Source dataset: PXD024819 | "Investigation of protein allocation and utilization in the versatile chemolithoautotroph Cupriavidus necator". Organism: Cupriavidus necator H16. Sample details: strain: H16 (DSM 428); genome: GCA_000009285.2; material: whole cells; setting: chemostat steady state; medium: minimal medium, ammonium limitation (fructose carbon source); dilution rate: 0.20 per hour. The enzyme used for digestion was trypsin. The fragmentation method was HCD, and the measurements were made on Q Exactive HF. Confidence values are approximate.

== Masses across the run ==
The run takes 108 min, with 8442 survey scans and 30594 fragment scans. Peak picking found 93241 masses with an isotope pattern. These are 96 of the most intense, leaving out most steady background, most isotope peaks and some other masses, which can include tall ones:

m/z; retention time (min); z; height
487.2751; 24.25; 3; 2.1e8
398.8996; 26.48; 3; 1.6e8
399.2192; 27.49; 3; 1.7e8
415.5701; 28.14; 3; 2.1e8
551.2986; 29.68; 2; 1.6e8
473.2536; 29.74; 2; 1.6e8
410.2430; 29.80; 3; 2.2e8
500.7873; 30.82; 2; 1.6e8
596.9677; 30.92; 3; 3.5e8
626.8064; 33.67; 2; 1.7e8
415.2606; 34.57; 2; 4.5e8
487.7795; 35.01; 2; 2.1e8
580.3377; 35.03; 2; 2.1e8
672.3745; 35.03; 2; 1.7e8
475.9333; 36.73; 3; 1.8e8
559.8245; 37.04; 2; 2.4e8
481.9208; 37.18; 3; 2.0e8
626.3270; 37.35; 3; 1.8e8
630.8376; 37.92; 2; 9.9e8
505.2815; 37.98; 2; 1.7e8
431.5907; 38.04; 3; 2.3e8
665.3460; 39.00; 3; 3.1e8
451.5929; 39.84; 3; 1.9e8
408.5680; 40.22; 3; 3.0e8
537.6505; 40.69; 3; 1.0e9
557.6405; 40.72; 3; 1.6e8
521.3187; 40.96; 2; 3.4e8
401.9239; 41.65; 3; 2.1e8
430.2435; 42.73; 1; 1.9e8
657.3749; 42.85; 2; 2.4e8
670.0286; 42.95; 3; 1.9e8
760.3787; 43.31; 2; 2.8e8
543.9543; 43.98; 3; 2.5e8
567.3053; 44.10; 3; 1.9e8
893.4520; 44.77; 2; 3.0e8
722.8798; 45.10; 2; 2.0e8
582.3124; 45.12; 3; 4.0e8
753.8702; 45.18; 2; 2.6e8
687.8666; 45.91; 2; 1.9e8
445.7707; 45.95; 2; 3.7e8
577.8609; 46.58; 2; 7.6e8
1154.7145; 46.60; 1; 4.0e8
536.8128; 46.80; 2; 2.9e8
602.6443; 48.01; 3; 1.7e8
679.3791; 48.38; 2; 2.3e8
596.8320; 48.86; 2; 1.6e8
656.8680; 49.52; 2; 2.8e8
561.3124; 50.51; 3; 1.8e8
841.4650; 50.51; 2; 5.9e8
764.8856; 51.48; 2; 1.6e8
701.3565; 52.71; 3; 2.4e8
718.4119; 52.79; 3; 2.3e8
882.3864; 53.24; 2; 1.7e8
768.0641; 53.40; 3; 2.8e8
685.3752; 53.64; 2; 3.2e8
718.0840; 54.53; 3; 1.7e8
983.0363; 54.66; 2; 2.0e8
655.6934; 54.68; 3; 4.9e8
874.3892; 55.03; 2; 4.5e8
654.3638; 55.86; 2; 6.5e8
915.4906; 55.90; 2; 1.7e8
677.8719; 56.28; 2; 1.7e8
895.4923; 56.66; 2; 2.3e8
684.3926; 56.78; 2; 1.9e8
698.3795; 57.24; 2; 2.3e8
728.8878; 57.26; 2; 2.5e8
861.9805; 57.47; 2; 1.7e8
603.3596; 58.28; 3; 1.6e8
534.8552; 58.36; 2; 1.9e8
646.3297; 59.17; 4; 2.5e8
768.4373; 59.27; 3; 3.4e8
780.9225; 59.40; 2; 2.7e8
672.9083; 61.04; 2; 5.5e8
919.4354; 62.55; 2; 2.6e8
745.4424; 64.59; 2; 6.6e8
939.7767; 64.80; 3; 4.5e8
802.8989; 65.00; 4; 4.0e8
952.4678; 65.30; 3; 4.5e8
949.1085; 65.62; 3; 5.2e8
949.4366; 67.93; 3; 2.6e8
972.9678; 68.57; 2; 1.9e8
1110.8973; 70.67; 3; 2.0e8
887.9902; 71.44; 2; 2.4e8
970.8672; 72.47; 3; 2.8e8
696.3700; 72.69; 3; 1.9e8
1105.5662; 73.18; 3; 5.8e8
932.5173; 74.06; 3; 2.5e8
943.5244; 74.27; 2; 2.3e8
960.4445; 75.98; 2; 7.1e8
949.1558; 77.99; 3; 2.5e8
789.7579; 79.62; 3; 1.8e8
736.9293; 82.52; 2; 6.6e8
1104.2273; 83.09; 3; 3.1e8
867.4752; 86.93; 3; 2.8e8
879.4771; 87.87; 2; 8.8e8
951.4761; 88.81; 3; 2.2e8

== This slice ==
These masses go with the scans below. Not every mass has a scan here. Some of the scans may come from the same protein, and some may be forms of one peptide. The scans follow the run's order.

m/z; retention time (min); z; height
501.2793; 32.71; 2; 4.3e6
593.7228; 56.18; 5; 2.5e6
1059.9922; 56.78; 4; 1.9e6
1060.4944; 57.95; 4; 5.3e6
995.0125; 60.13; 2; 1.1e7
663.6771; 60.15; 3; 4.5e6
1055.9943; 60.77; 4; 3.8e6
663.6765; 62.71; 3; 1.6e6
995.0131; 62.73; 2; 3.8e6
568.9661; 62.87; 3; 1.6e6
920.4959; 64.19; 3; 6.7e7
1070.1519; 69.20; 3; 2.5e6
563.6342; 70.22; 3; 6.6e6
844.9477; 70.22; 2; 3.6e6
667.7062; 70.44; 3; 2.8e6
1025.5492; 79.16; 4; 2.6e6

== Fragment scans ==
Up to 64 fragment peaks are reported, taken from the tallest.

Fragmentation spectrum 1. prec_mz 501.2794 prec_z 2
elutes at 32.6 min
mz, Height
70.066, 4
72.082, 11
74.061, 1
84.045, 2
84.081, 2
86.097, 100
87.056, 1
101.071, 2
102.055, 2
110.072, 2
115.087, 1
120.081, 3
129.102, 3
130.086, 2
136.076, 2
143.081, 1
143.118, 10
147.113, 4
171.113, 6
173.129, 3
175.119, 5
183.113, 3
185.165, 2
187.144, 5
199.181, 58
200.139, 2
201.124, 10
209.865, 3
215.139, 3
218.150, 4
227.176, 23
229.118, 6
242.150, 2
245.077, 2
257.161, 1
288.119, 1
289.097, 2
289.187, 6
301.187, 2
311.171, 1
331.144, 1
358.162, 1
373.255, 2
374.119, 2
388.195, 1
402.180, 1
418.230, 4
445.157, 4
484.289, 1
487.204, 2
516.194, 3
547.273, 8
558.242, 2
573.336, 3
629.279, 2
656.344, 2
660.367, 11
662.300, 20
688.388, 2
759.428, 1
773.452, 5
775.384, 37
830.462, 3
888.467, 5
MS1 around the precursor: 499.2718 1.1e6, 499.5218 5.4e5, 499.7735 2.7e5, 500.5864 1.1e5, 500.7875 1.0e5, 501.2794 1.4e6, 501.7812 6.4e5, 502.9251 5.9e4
Rank 1: LLIDEEAAK
Probability: 0.99
Source protein: ATP-dependent protease ATPase subunit HslU (hslU, Q0KF69)
What each peak is:
| m/z | ion |
|---|---|
| 84.045 | imm E-H2O |
| 84.081 | imm K-NH3 |
| 86.097 | imm L/I |
| 102.055 | imm E |
| 115.087 | int(AA-CO) |
| 129.102 | y1-H2O+ |
| 130.086 | y1-NH3+ |
| 143.081 | int(AA) |
| 147.113 | y1+ |
| 199.181 | a2+ |
| 200.139 | y2-H2O+ |
| 201.124 | y2-NH3+ |
| 218.150 | y2+ |
| 227.176 | b2+ |
| 229.118 | int(ID) |
| 245.077 | int(DE) |
| 289.187 | y3+ |
| 358.162 | int(IDE) |
| 374.119 | int(DEE) |
| 388.195 | y7++ |
| 418.230 | y4+ |
| 445.157 | int(DEEA) |
| 487.204 | int(IDEE) |
| 547.273 | y5+ |
| 662.300 | y6+ |
| 775.384 | y7+ |
| 888.467 | y8+ |

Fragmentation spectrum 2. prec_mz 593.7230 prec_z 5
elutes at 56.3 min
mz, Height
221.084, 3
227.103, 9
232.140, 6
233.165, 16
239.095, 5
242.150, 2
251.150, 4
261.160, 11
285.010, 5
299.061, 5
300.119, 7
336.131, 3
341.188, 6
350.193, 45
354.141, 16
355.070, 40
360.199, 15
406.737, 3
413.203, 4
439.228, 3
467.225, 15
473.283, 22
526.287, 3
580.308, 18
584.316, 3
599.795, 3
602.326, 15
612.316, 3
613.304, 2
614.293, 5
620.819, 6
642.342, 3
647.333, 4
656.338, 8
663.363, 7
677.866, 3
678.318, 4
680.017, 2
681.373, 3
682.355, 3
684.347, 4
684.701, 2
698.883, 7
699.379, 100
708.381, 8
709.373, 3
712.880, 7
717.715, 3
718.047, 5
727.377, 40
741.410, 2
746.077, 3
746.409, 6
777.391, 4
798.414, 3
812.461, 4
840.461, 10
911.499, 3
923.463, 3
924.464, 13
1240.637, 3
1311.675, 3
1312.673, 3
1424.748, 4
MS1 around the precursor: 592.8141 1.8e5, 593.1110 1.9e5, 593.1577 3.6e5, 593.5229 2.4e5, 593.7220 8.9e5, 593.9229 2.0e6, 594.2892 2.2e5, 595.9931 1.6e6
Rank 1: TDHILFIASGAFHLSKPSDLIPELQGR picked at isotope +2
Probability: 0.99
Source protein: ATP-dependent protease ATPase subunit HslU (hslU, Q0KF69)
What each peak is:
| m/z | ion |
|---|---|
| 227.103 | int(PE) |
| 232.140 | y2+ |
| 233.165 | int(LF-CO) |
| 242.150 | int(LQ) |
| 251.150 | int(HI) |
| 261.160 | int(LF) |
| 300.119 | int(PSD) |
| 336.131 | b3-H2O+ |
| 341.188 | y6-H2O++ |
| 350.193 | y6++ |
| 354.141 | b3+ |
| 360.199 | y3+ |
| 406.737 | y7++ |
| 413.203 | int(PSDL) |
| 439.228 | a4+ |
| 467.225 | b4+ |
| 473.283 | y4+ |
| 526.287 | int(PSDLI) |
| 580.308 | b5+ |
| 584.316 | y5-H2O+ |
| 602.326 | y5+ |
| 680.017 | b19+++ |
| 681.373 | y6-H2O+ |
| 682.355 | y6-NH3+ |
| 684.701 | y19+++ |
| 699.379 | y6+ |
| 708.381 | y20+++ |
| 709.373 | b6-H2O+ |
| 717.715 | b20+++ |
| 718.047 | b20+++ 13C |
| 727.377 | b6+ |
| 746.077 | y21+++ |
| 746.409 | y21+++ 13C |
| 812.461 | y7+ |
| 840.461 | b7+ |
| 911.499 | b8+ |

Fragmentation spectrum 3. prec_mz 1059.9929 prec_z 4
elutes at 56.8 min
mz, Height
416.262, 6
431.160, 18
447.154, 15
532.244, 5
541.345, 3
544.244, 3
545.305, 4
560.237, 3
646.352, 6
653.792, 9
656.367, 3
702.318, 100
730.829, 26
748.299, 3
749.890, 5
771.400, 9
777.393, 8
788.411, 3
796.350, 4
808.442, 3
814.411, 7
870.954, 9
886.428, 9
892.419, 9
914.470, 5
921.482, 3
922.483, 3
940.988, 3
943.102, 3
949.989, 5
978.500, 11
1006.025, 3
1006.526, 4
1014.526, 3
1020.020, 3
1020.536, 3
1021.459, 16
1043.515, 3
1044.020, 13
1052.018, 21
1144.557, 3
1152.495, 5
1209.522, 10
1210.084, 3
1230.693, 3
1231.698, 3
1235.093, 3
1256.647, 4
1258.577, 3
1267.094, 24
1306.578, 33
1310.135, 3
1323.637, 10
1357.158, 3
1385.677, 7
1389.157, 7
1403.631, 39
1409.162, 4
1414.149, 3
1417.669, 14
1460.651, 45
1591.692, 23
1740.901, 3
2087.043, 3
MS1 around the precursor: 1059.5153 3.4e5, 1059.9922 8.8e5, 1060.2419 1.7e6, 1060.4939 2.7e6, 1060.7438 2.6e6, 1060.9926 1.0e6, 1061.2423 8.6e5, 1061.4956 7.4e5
Rank 1: LREGSLDDKEIELELSAGMPSM(+15.99)DIMGPPGMEDMTEQIR
Probability: 0.80
Other candidates: LREGSLDDKEIELELSAGM(+15.99)PSMDIMGPPGMEDMTEQIR (0.20)
Positional isomers that this scan does not fully resolve.
Source protein: ATP-dependent protease ATPase subunit HslU (hslU, Q0KF69)
What each peak is (top candidate):
| m/z | ion |
|---|---|
| 416.262 | y3+ |
| 447.154 | int(PSM(+15.99)D) |
| 545.305 | y4+ |
| 560.237 | int(PSM(+15.99)DI) |
| 646.352 | y5+ |
| 653.792 | y11++ |
| 656.367 | b6+ |
| 702.318 | y12++ |
| 730.829 | y13++ |
| 749.890 | b13++ |
| 771.400 | b7+ |
| 777.393 | y6+ |
| 796.350 | y14++ |
| 814.411 | b14++ |
| 870.954 | b15++ |
| 886.428 | b8+ |
| 892.419 | y7+ |
| 914.470 | b16++ |
| 940.988 | b17-H2O++ |
| 949.989 | b17++ |
| 978.500 | b18++ |
| 1014.526 | b9+ |
| 1021.459 | y8+ |
| 1044.020 | b19++ |
| 1152.495 | y9+ |
| 1209.522 | y10+ |
| 1256.647 | b11+ |
| 1258.577 | b23-NH3++ |
| 1267.094 | b23++ |
| 1306.578 | y11+ |
| 1323.637 | b24++ |
| 1389.157 | b25++ |
| 1403.631 | y12+ |
| 1409.162 | b26-NH3++ |
| 1417.669 | b26++ |
| 1460.651 | y13+ |
| 1591.692 | y14+ |
| 1740.901 | b15+ |
| 2087.043 | b19+ |

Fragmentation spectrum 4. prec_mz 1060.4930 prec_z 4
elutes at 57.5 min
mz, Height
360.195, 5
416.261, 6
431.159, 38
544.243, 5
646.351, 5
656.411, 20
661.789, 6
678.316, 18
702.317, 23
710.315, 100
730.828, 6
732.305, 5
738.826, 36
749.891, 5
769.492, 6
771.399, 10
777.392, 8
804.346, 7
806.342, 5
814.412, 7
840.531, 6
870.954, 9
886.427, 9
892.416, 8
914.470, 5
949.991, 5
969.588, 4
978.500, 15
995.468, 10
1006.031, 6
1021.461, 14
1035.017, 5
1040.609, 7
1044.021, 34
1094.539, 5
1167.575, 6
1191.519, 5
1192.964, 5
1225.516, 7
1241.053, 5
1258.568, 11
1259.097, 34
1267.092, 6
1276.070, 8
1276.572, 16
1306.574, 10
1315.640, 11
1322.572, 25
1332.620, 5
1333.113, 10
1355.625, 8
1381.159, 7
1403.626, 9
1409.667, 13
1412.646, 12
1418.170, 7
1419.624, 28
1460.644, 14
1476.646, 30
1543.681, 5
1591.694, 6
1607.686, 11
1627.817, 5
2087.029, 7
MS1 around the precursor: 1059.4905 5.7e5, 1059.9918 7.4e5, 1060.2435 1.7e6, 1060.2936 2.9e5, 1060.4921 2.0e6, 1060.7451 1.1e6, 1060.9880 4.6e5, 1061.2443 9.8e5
Rank 1: LREGSLDDKEIELELSAGMPSMDIMGPPGM(+15.99)EDMTEQIR picked at isotope +2
Probability: 0.98
Source protein: ATP-dependent protease ATPase subunit HslU (hslU, Q0KF69)
What each peak is:
| m/z | ion |
|---|---|
| 416.261 | y3+ |
| 431.159 | int(PSMD) |
| 544.243 | int(PSMDI) |
| 646.351 | y5+ |
| 661.789 | y11++ |
| 678.316 | y12-CH4SO++ |
| 710.315 | y12++ |
| 738.826 | y13++ |
| 749.891 | b13++ |
| 771.399 | b7+ |
| 777.392 | y6+ |
| 804.346 | y14++ |
| 814.412 | b14++ |
| 870.954 | b15++ |
| 886.427 | b8+ |
| 892.416 | y7+ |
| 914.470 | b16++ |
| 949.991 | b17++ |
| 978.500 | b18++ |
| 1021.461 | y8+ |
| 1035.017 | b19-H2O++ |
| 1044.021 | b19++ |
| 1225.516 | y10+ |
| 1258.568 | y11-CH4SO+ |
| 1259.097 | b23++ |
| 1315.640 | b24++ |
| 1322.572 | y11+ |
| 1355.625 | y12-CH4SO+ |
| 1381.159 | b25++ |
| 1409.667 | b26++ |
| 1412.646 | y13-CH4SO+ |
| 1419.624 | y12+ |
| 1476.646 | y13+ |
| 1543.681 | y14-CH4SO+ |
| 1607.686 | y14+ |
| 1627.817 | b14+ |
| 2087.029 | b19+ |

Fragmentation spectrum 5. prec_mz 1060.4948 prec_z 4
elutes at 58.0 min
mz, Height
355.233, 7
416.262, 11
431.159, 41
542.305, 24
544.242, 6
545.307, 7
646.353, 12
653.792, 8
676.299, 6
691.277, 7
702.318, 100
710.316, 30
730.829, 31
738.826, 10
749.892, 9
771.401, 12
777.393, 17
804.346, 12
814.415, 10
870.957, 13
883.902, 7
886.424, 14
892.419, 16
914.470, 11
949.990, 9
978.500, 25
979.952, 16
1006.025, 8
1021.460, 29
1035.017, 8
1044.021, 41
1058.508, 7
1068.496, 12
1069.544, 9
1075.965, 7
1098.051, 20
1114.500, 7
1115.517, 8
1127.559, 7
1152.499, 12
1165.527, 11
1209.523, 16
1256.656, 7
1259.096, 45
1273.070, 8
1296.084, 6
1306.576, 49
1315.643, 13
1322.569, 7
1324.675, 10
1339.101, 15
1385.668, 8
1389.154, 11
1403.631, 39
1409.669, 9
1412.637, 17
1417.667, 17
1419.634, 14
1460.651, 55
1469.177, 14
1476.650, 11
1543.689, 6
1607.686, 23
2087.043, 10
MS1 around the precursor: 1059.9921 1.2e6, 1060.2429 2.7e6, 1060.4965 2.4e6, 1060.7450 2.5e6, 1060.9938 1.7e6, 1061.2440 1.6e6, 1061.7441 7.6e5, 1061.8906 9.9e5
Rank 1: LREGSLDDKEIELELSAGMPSMDIM(+15.99)GPPGMEDMTEQIR picked at isotope +2
Probability: 0.99
Source protein: ATP-dependent protease ATPase subunit HslU (hslU, Q0KF69)
What each peak is:
| m/z | ion |
|---|---|
| 416.262 | y3+ |
| 431.159 | int(PSMD) |
| 544.242 | int(PSMDI) |
| 545.307 | y4+ |
| 646.353 | y5+ |
| 653.792 | y11++ |
| 691.277 | int(PSMDIM(+15.99)) |
| 702.318 | y12++ |
| 730.829 | y13++ |
| 749.892 | b13++ |
| 771.401 | b7+ |
| 777.393 | y6+ |
| 804.346 | y14++ |
| 814.415 | b14++ |
| 870.957 | b15++ |
| 886.424 | b8+ |
| 892.419 | y7+ |
| 914.470 | b16++ |
| 949.990 | b17++ |
| 978.500 | b18++ |
| 1021.460 | y8+ |
| 1035.017 | b19-H2O++ |
| 1044.021 | b19++ |
| 1075.965 | y19++ |
| 1127.559 | b21-NH3++ |
| 1152.499 | y9+ |
| 1209.523 | y10+ |
| 1256.656 | b11+ |
| 1259.096 | b23++ |
| 1306.576 | y11+ |
| 1315.643 | b24++ |
| 1389.154 | b25++ |
| 1403.631 | y12+ |
| 1417.667 | b26++ |
| 1460.651 | y13+ |
| 1543.689 | y14-CH4SO+ |
| 1607.686 | y14+ |
| 2087.043 | b19+ |

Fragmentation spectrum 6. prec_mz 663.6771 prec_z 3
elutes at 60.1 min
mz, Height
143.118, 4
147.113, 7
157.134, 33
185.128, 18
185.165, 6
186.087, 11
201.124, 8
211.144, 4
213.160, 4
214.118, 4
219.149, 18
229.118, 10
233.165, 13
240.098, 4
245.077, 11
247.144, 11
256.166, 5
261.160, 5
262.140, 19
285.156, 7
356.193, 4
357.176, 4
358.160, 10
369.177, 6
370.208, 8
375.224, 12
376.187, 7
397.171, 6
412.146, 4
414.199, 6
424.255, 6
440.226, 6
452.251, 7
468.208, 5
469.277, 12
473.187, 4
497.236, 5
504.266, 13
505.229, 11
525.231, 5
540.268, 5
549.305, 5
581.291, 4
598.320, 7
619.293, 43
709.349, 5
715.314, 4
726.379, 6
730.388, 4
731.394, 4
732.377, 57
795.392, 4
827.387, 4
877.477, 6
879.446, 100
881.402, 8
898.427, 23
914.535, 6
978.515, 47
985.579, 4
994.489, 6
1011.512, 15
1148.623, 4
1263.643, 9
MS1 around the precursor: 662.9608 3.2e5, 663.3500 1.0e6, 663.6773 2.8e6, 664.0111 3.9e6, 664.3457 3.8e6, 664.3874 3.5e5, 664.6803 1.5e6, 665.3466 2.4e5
Rank 1: AIANVEQN(+0.98)GIVFLDEIDK
Probability: 0.98
Source protein: ATP-dependent protease ATPase subunit HslU (hslU, Q0KF69)
What each peak is:
| m/z | ion |
|---|---|
| 147.113 | y1+ |
| 157.134 | a2+ |
| 185.128 | b2+ |
| 185.165 | int(IV-CO) |
| 186.087 | int(AN) |
| 201.124 | int(VE-CO) |
| 213.160 | int(IV) |
| 214.118 | int(NV) |
| 219.149 | int(VF-CO) |
| 229.118 | int(VE) |
| 233.165 | int(FL-CO) |
| 245.077 | int(DE) |
| 247.144 | int(VF) |
| 256.166 | b3+ |
| 261.160 | int(FL) |
| 262.140 | y2+ |
| 285.156 | int(ANV) |
| 357.176 | int(VEQ) |
| 358.160 | int(LDE) |
| 370.208 | b4+ |
| 375.224 | y3+ |
| 376.187 | int(FLD) |
| 414.199 | int(ANVE) |
| 440.226 | y7++ |
| 452.251 | b5-NH3+ |
| 469.277 | b5+ |
| 473.187 | int(DEID) |
| 504.266 | y4+ |
| 505.229 | int(FLDE) |
| 581.291 | b6-NH3+ |
| 598.320 | b6+ |
| 619.293 | y5+ |
| 709.349 | b7-NH3+ |
| 726.379 | b7+ |
| 732.377 | y6+ |
| 879.446 | y7+ |
| 881.402 | b9-NH3+ |
| 898.427 | b9+ |
| 978.515 | y8+ |
| 994.489 | b10-NH3+ |
| 1011.512 | b10+ |
| 1148.623 | y10+ |
| 1263.643 | y11+ |

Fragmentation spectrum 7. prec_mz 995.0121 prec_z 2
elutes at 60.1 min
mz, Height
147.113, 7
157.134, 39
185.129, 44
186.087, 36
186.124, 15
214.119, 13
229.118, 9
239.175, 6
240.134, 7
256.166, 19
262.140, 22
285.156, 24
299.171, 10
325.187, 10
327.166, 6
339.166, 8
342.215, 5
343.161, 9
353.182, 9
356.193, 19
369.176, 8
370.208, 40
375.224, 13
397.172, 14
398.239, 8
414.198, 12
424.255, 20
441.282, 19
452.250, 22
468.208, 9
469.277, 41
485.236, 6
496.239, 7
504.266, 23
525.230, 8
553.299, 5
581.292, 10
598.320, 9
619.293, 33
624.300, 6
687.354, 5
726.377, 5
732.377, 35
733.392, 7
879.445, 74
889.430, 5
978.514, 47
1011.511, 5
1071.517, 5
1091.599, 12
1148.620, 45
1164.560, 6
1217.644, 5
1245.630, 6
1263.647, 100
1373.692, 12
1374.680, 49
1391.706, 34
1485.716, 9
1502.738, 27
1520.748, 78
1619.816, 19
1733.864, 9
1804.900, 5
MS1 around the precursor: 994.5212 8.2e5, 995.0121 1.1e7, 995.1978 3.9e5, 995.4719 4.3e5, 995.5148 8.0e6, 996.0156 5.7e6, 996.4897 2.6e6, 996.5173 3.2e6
Same neutral mass as scan 6, in a different charge state and at about the same time. Shared peaks include scan 6's y3+, y4+, y5+, y6+, y7+, y8+, y10+ and y11+.
Rank 1: AIANVEQN(+0.98)GIVFLDEIDK
Probability: 0.99
Source protein: ATP-dependent protease ATPase subunit HslU (hslU, Q0KF69)
What each peak is:
| m/z | ion |
|---|---|
| 147.113 | y1+ |
| 157.134 | a2+ |
| 185.129 | b2+ |
| 186.087 | int(AN) |
| 186.124 | int(NV-CO) |
| 214.119 | int(NV) |
| 229.118 | int(VE) |
| 256.166 | b3+ |
| 262.140 | y2+ |
| 285.156 | int(ANV) |
| 299.171 | int(IAN) |
| 342.215 | a4+ |
| 343.161 | int(NVE) |
| 353.182 | b4-NH3+ |
| 370.208 | b4+ |
| 375.224 | y3+ |
| 398.239 | int(IANV) |
| 414.198 | int(ANVE) |
| 441.282 | a5+ |
| 452.250 | b5-NH3+ |
| 469.277 | b5+ |
| 504.266 | y4+ |
| 581.292 | b6-NH3+ |
| 598.320 | b6+ |
| 619.293 | y5+ |
| 687.354 | y12-H2O++ |
| 726.377 | b7+ |
| 732.377 | y6+ |
| 879.445 | y7+ |
| 978.514 | y8+ |
| 1011.511 | b10+ |
| 1091.599 | y9+ |
| 1148.620 | y10+ |
| 1245.630 | y11-H2O+ |
| 1263.647 | y11+ |
| 1373.692 | y12-H2O+ |
| 1374.680 | y12-NH3+ |
| 1391.706 | y12+ |
| 1502.738 | y13-H2O+ |
| 1520.748 | y13+ |
| 1619.816 | y14+ |
| 1733.864 | y15+ |
| 1804.900 | y16+ |

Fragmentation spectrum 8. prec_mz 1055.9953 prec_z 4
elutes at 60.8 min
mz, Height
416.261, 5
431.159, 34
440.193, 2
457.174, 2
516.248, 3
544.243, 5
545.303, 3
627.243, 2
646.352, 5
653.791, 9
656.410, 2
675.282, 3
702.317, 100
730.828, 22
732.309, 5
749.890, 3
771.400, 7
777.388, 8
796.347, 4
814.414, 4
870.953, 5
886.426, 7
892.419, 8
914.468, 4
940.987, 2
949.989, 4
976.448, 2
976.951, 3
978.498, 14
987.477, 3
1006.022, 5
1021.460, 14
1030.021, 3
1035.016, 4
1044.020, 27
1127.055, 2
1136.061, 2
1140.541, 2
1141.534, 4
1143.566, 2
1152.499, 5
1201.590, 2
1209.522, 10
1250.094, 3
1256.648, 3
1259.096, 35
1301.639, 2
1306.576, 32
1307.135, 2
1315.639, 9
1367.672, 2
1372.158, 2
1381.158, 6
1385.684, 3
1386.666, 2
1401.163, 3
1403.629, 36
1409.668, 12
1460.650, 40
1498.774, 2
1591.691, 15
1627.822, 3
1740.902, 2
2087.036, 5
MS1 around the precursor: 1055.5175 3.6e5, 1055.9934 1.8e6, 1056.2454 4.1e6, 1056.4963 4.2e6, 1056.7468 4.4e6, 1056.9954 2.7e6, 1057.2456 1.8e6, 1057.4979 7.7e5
Rank 1: LREGSLDDKEIELELSAGMPSMDIMGPPGMEDMTEQIR
Probability: 0.99
Source protein: ATP-dependent protease ATPase subunit HslU (hslU, Q0KF69)
What each peak is:
| m/z | ion |
|---|---|
| 416.261 | y3+ |
| 431.159 | int(PSMD) |
| 544.243 | int(PSMDI) |
| 545.303 | y4+ |
| 627.243 | int(PPGMED) |
| 646.352 | y5+ |
| 653.791 | y11++ |
| 675.282 | int(PSMDIM) |
| 702.317 | y12++ |
| 730.828 | y13++ |
| 749.890 | b13++ |
| 771.400 | b7+ |
| 777.388 | y6+ |
| 796.347 | y14++ |
| 814.414 | b14++ |
| 870.953 | b15++ |
| 886.426 | b8+ |
| 892.419 | y7+ |
| 914.468 | b16++ |
| 940.987 | b17-H2O++ |
| 949.989 | b17++ |
| 978.498 | b18++ |
| 1021.460 | y8+ |
| 1035.016 | b19-H2O++ |
| 1044.020 | b19++ |
| 1127.055 | b21-H2O++ |
| 1136.061 | b21++ |
| 1143.566 | b10+ |
| 1152.499 | y9+ |
| 1201.590 | b22++ |
| 1209.522 | y10+ |
| 1250.094 | b23-H2O++ |
| 1256.648 | b11+ |
| 1259.096 | b23++ |
| 1306.576 | y11+ |
| 1307.135 | b24-NH3++ |
| 1315.639 | b24++ |
| 1367.672 | b12-H2O+ |
| 1372.158 | b25-H2O++ |
| 1381.158 | b25++ |
| 1385.684 | b12+ |
| 1401.163 | b26-NH3++ |
| 1403.629 | y12+ |
| 1409.668 | b26++ |
| 1460.650 | y13+ |
| 1498.774 | b13+ |
| 1591.691 | y14+ |
| 1627.822 | b14+ |
| 1740.902 | b15+ |
| 2087.036 | b19+ |

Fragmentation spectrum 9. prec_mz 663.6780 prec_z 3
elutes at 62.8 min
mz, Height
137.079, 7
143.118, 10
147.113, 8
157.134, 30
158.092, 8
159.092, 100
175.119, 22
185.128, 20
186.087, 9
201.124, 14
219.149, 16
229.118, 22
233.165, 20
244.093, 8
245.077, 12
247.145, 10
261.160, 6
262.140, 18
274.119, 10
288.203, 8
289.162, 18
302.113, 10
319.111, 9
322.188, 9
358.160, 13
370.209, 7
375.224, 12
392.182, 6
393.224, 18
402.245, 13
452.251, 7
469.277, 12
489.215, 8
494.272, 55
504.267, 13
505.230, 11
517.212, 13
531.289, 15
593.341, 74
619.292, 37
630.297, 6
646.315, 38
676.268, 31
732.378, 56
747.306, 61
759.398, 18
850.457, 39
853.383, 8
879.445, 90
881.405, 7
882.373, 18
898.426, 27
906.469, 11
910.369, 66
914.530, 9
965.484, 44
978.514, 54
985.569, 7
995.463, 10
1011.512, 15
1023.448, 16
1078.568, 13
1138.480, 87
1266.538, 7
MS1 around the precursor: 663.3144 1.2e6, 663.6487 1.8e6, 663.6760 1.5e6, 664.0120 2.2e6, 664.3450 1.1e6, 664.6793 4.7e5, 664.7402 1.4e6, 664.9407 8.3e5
The same neutral mass as scan 7, in a different charge state, but 3 min later. Recurring here: that scan's y1+, y2+, y3+, y4+, y5+, y6+, y7+ and y8+.
Rank 1: AIANVEQN(+0.98)GIVFLDEIDK
Probability: 0.95
Source protein: ATP-dependent protease ATPase subunit HslU (hslU, Q0KF69)
What each peak is:
| m/z | ion |
|---|---|
| 147.113 | y1+ |
| 157.134 | a2+ |
| 185.128 | b2+ |
| 262.140 | y2+ |
| 358.160 | int(LDE) |
| 370.209 | b4+ |
| 375.224 | y3+ |
| 452.251 | b5-NH3+ |
| 469.277 | b5+ |
| 504.267 | y4+ |
| 505.230 | int(FLDE) |
| 619.292 | y5+ |
| 732.378 | y6+ |
| 879.445 | y7+ |
| 881.405 | b9-NH3+ |
| 898.426 | b9+ |
| 978.514 | y8+ |
| 1011.512 | b10+ |

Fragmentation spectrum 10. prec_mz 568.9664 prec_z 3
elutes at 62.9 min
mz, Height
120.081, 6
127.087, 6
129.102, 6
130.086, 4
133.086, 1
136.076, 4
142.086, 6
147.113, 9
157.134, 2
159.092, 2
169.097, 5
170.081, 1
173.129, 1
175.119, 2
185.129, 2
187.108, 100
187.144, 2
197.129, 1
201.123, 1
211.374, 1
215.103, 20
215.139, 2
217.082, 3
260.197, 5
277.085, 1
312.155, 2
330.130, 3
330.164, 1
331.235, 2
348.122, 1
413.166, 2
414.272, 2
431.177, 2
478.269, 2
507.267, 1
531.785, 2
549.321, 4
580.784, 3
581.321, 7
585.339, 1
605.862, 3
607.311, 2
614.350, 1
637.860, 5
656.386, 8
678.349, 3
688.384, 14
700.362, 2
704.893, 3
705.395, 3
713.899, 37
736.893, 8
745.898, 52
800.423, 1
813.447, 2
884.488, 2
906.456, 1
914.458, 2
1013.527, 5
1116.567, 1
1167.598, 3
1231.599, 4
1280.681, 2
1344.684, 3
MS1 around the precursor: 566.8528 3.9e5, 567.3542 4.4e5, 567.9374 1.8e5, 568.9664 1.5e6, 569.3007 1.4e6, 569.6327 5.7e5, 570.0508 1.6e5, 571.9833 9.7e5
Rank 1: DVDTIVRDLAEM(+15.99)AIK
Probability: 0.99
Source protein: ATP-dependent protease ATPase subunit HslU (hslU, Q0KF69)
What each peak is:
| m/z | ion |
|---|---|
| 129.102 | y1-H2O+ |
| 130.086 | y1-NH3+ |
| 147.113 | y1+ |
| 157.134 | int(LA-CO) |
| 185.129 | int(LA) |
| 187.108 | a2+ |
| 187.144 | int(TI-CO) |
| 197.129 | int(TI-H2O) |
| 215.103 | b2+ |
| 215.139 | int(TI) |
| 217.082 | int(DT) |
| 260.197 | y2+ |
| 277.085 | int(EM(+15.99)) |
| 312.155 | int(DTI-H2O) |
| 330.130 | b3+ |
| 330.164 | int(DTI) |
| 331.235 | y3+ |
| 348.122 | int(AEM(+15.99)) |
| 413.166 | b4-H2O+ |
| 414.272 | y4-CH4SO+ |
| 431.177 | b4+ |
| 478.269 | y4+ |
| 531.785 | y9++ |
| 549.321 | y10-CH4SO++ |
| 581.321 | y10++ |
| 605.862 | y11-CH4SO++ |
| 607.311 | y5+ |
| 614.350 | y6-CH4SO+ |
| 637.860 | y11++ |
| 656.386 | y12-CH4SO++ |
| 678.349 | y6+ |
| 688.384 | y12++ |
| 713.899 | y13-CH4SO++ |
| 736.893 | y13-H2O++ |
| 745.898 | y13++ |
| 906.456 | y8+ |
| 914.458 | b8+ |

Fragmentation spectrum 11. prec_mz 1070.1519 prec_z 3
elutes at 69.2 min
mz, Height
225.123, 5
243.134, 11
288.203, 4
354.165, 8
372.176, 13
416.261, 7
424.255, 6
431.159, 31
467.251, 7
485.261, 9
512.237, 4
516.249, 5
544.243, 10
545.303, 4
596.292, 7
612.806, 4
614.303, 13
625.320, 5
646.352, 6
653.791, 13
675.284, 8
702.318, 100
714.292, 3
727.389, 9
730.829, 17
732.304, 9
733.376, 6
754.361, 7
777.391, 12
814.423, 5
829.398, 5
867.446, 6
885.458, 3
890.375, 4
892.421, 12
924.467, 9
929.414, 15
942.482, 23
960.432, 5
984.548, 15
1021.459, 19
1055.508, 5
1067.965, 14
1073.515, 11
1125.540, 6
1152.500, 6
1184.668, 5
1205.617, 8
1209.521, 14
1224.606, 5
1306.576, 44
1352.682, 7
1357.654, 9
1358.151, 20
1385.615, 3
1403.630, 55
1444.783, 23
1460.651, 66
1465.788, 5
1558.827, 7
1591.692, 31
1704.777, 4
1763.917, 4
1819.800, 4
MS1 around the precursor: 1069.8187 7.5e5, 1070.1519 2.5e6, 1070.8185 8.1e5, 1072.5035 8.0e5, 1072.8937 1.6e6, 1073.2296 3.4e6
Rank 1: EIELELSAGMPSMDIMGPPGMEDMTEQIR picked at isotope +1
Probability: 0.99
Source protein: ATP-dependent protease ATPase subunit HslU (hslU, Q0KF69)
What each peak is:
| m/z | ion |
|---|---|
| 225.123 | b2-H2O+ |
| 243.134 | b2+ |
| 288.203 | y2+ |
| 354.165 | b3-H2O+ |
| 372.176 | b3+ |
| 416.261 | y3+ |
| 431.159 | int(PSMD) |
| 467.251 | b4-H2O+ |
| 485.261 | b4+ |
| 544.243 | int(PSMDI) |
| 545.303 | y4+ |
| 596.292 | b5-H2O+ |
| 614.303 | b5+ |
| 646.352 | y5+ |
| 653.791 | y11++ |
| 675.284 | int(PSMDIM) |
| 702.318 | y12++ |
| 727.389 | b6+ |
| 730.829 | y13++ |
| 777.391 | y6+ |
| 814.423 | b7+ |
| 867.446 | b8-H2O+ |
| 885.458 | b8+ |
| 892.421 | y7+ |
| 924.467 | b9-H2O+ |
| 942.482 | b9+ |
| 1021.459 | y8+ |
| 1055.508 | b10-H2O+ |
| 1067.965 | y19++ |
| 1073.515 | b10+ |
| 1152.500 | y9+ |
| 1209.521 | y10+ |
| 1306.576 | y11+ |
| 1385.615 | y12-H2O+ |
| 1403.630 | y12+ |
| 1460.651 | y13+ |
| 1591.692 | y14+ |
| 1704.777 | y15+ |
| 1819.800 | y16+ |

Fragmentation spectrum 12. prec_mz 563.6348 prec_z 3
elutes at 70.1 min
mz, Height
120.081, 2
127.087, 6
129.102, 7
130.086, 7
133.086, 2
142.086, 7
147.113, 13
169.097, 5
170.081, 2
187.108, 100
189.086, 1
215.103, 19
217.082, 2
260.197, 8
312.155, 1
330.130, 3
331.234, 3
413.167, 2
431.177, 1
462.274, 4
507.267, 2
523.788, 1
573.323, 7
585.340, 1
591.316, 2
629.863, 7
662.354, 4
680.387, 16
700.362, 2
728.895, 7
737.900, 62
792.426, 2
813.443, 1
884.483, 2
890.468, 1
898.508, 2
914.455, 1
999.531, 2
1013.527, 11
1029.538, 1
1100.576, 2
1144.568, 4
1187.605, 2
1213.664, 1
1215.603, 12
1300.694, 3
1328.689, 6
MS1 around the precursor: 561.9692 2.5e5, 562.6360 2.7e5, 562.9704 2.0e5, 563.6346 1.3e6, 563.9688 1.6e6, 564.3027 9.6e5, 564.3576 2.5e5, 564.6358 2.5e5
Against scan 10, the neutral mass is about 15.99 Da lighter. The peaks in common include scan 10's b2+, b3+, b4+, b8+, y1+, y2+ and y3+. Moved by the same mass, divided by the ion's charge: that scan's y4+ to 462.274, y5+ to 591.316, y6+ to 662.354, y8+ to 890.468, y9++ to 523.788.
Rank 1: DVDTIVRDLAEMAIK
Probability: 0.99
Source protein: ATP-dependent protease ATPase subunit HslU (hslU, Q0KF69)
What each peak is:
| m/z | ion |
|---|---|
| 129.102 | y1-H2O+ |
| 130.086 | y1-NH3+ |
| 147.113 | y1+ |
| 187.108 | a2+ |
| 189.086 | int(DT-CO) |
| 215.103 | b2+ |
| 217.082 | int(DT) |
| 260.197 | y2+ |
| 330.130 | b3+ |
| 331.234 | y3+ |
| 413.167 | b4-H2O+ |
| 431.177 | b4+ |
| 462.274 | y4+ |
| 523.788 | y9++ |
| 573.323 | y10++ |
| 591.316 | y5+ |
| 629.863 | y11++ |
| 662.354 | y6+ |
| 680.387 | y12++ |
| 728.895 | y13-H2O++ |
| 737.900 | y13++ |
| 890.468 | y8+ |
| 914.455 | b8+ |
| 1029.538 | y9-NH3+ |

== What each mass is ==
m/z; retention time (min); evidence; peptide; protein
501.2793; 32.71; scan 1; LLIDEEAAK; hslU
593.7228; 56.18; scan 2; TDHILFIASGAFHLSKPSDLIPELQGR picked at isotope +2; hslU
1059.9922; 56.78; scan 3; LREGSLDDKEIELELSAGMPSM(+15.99)DIMGPPGMEDMTEQIR (site uncertain); hslU
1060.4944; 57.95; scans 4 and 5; LREGSLDDKEIELELSAGMPSMDIM(+15.99)GPPGMEDMTEQIR picked at isotope +2; hslU
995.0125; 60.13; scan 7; AIANVEQN(+0.98)GIVFLDEIDK; hslU
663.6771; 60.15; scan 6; AIANVEQN(+0.98)GIVFLDEIDK; hslU
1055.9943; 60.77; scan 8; LREGSLDDKEIELELSAGMPSMDIMGPPGMEDMTEQIR; hslU
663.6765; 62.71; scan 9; AIANVEQN(+0.98)GIVFLDEIDK; hslU
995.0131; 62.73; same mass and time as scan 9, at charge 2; AIANVEQN(+0.98)GIVFLDEIDK; hslU
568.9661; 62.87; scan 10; DVDTIVRDLAEM(+15.99)AIK; hslU
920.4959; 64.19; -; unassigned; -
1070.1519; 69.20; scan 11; EIELELSAGMPSMDIMGPPGMEDMTEQIR picked at isotope +1; hslU
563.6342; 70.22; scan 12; DVDTIVRDLAEMAIK; hslU
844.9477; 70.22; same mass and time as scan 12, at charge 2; DVDTIVRDLAEMAIK; hslU
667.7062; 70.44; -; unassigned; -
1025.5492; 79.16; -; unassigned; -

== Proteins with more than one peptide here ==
- Scans 1, 2, 3, 4, 5, 6, 7, 8, 9, 10, 11 and 12: 6 peptides of ATP-dependent protease ATPase subunit HslU (hslU, Q0KF69). These scans cover residues 96-110, 163-200, 224-232, 243-260 and 299-325 of its 443 residues.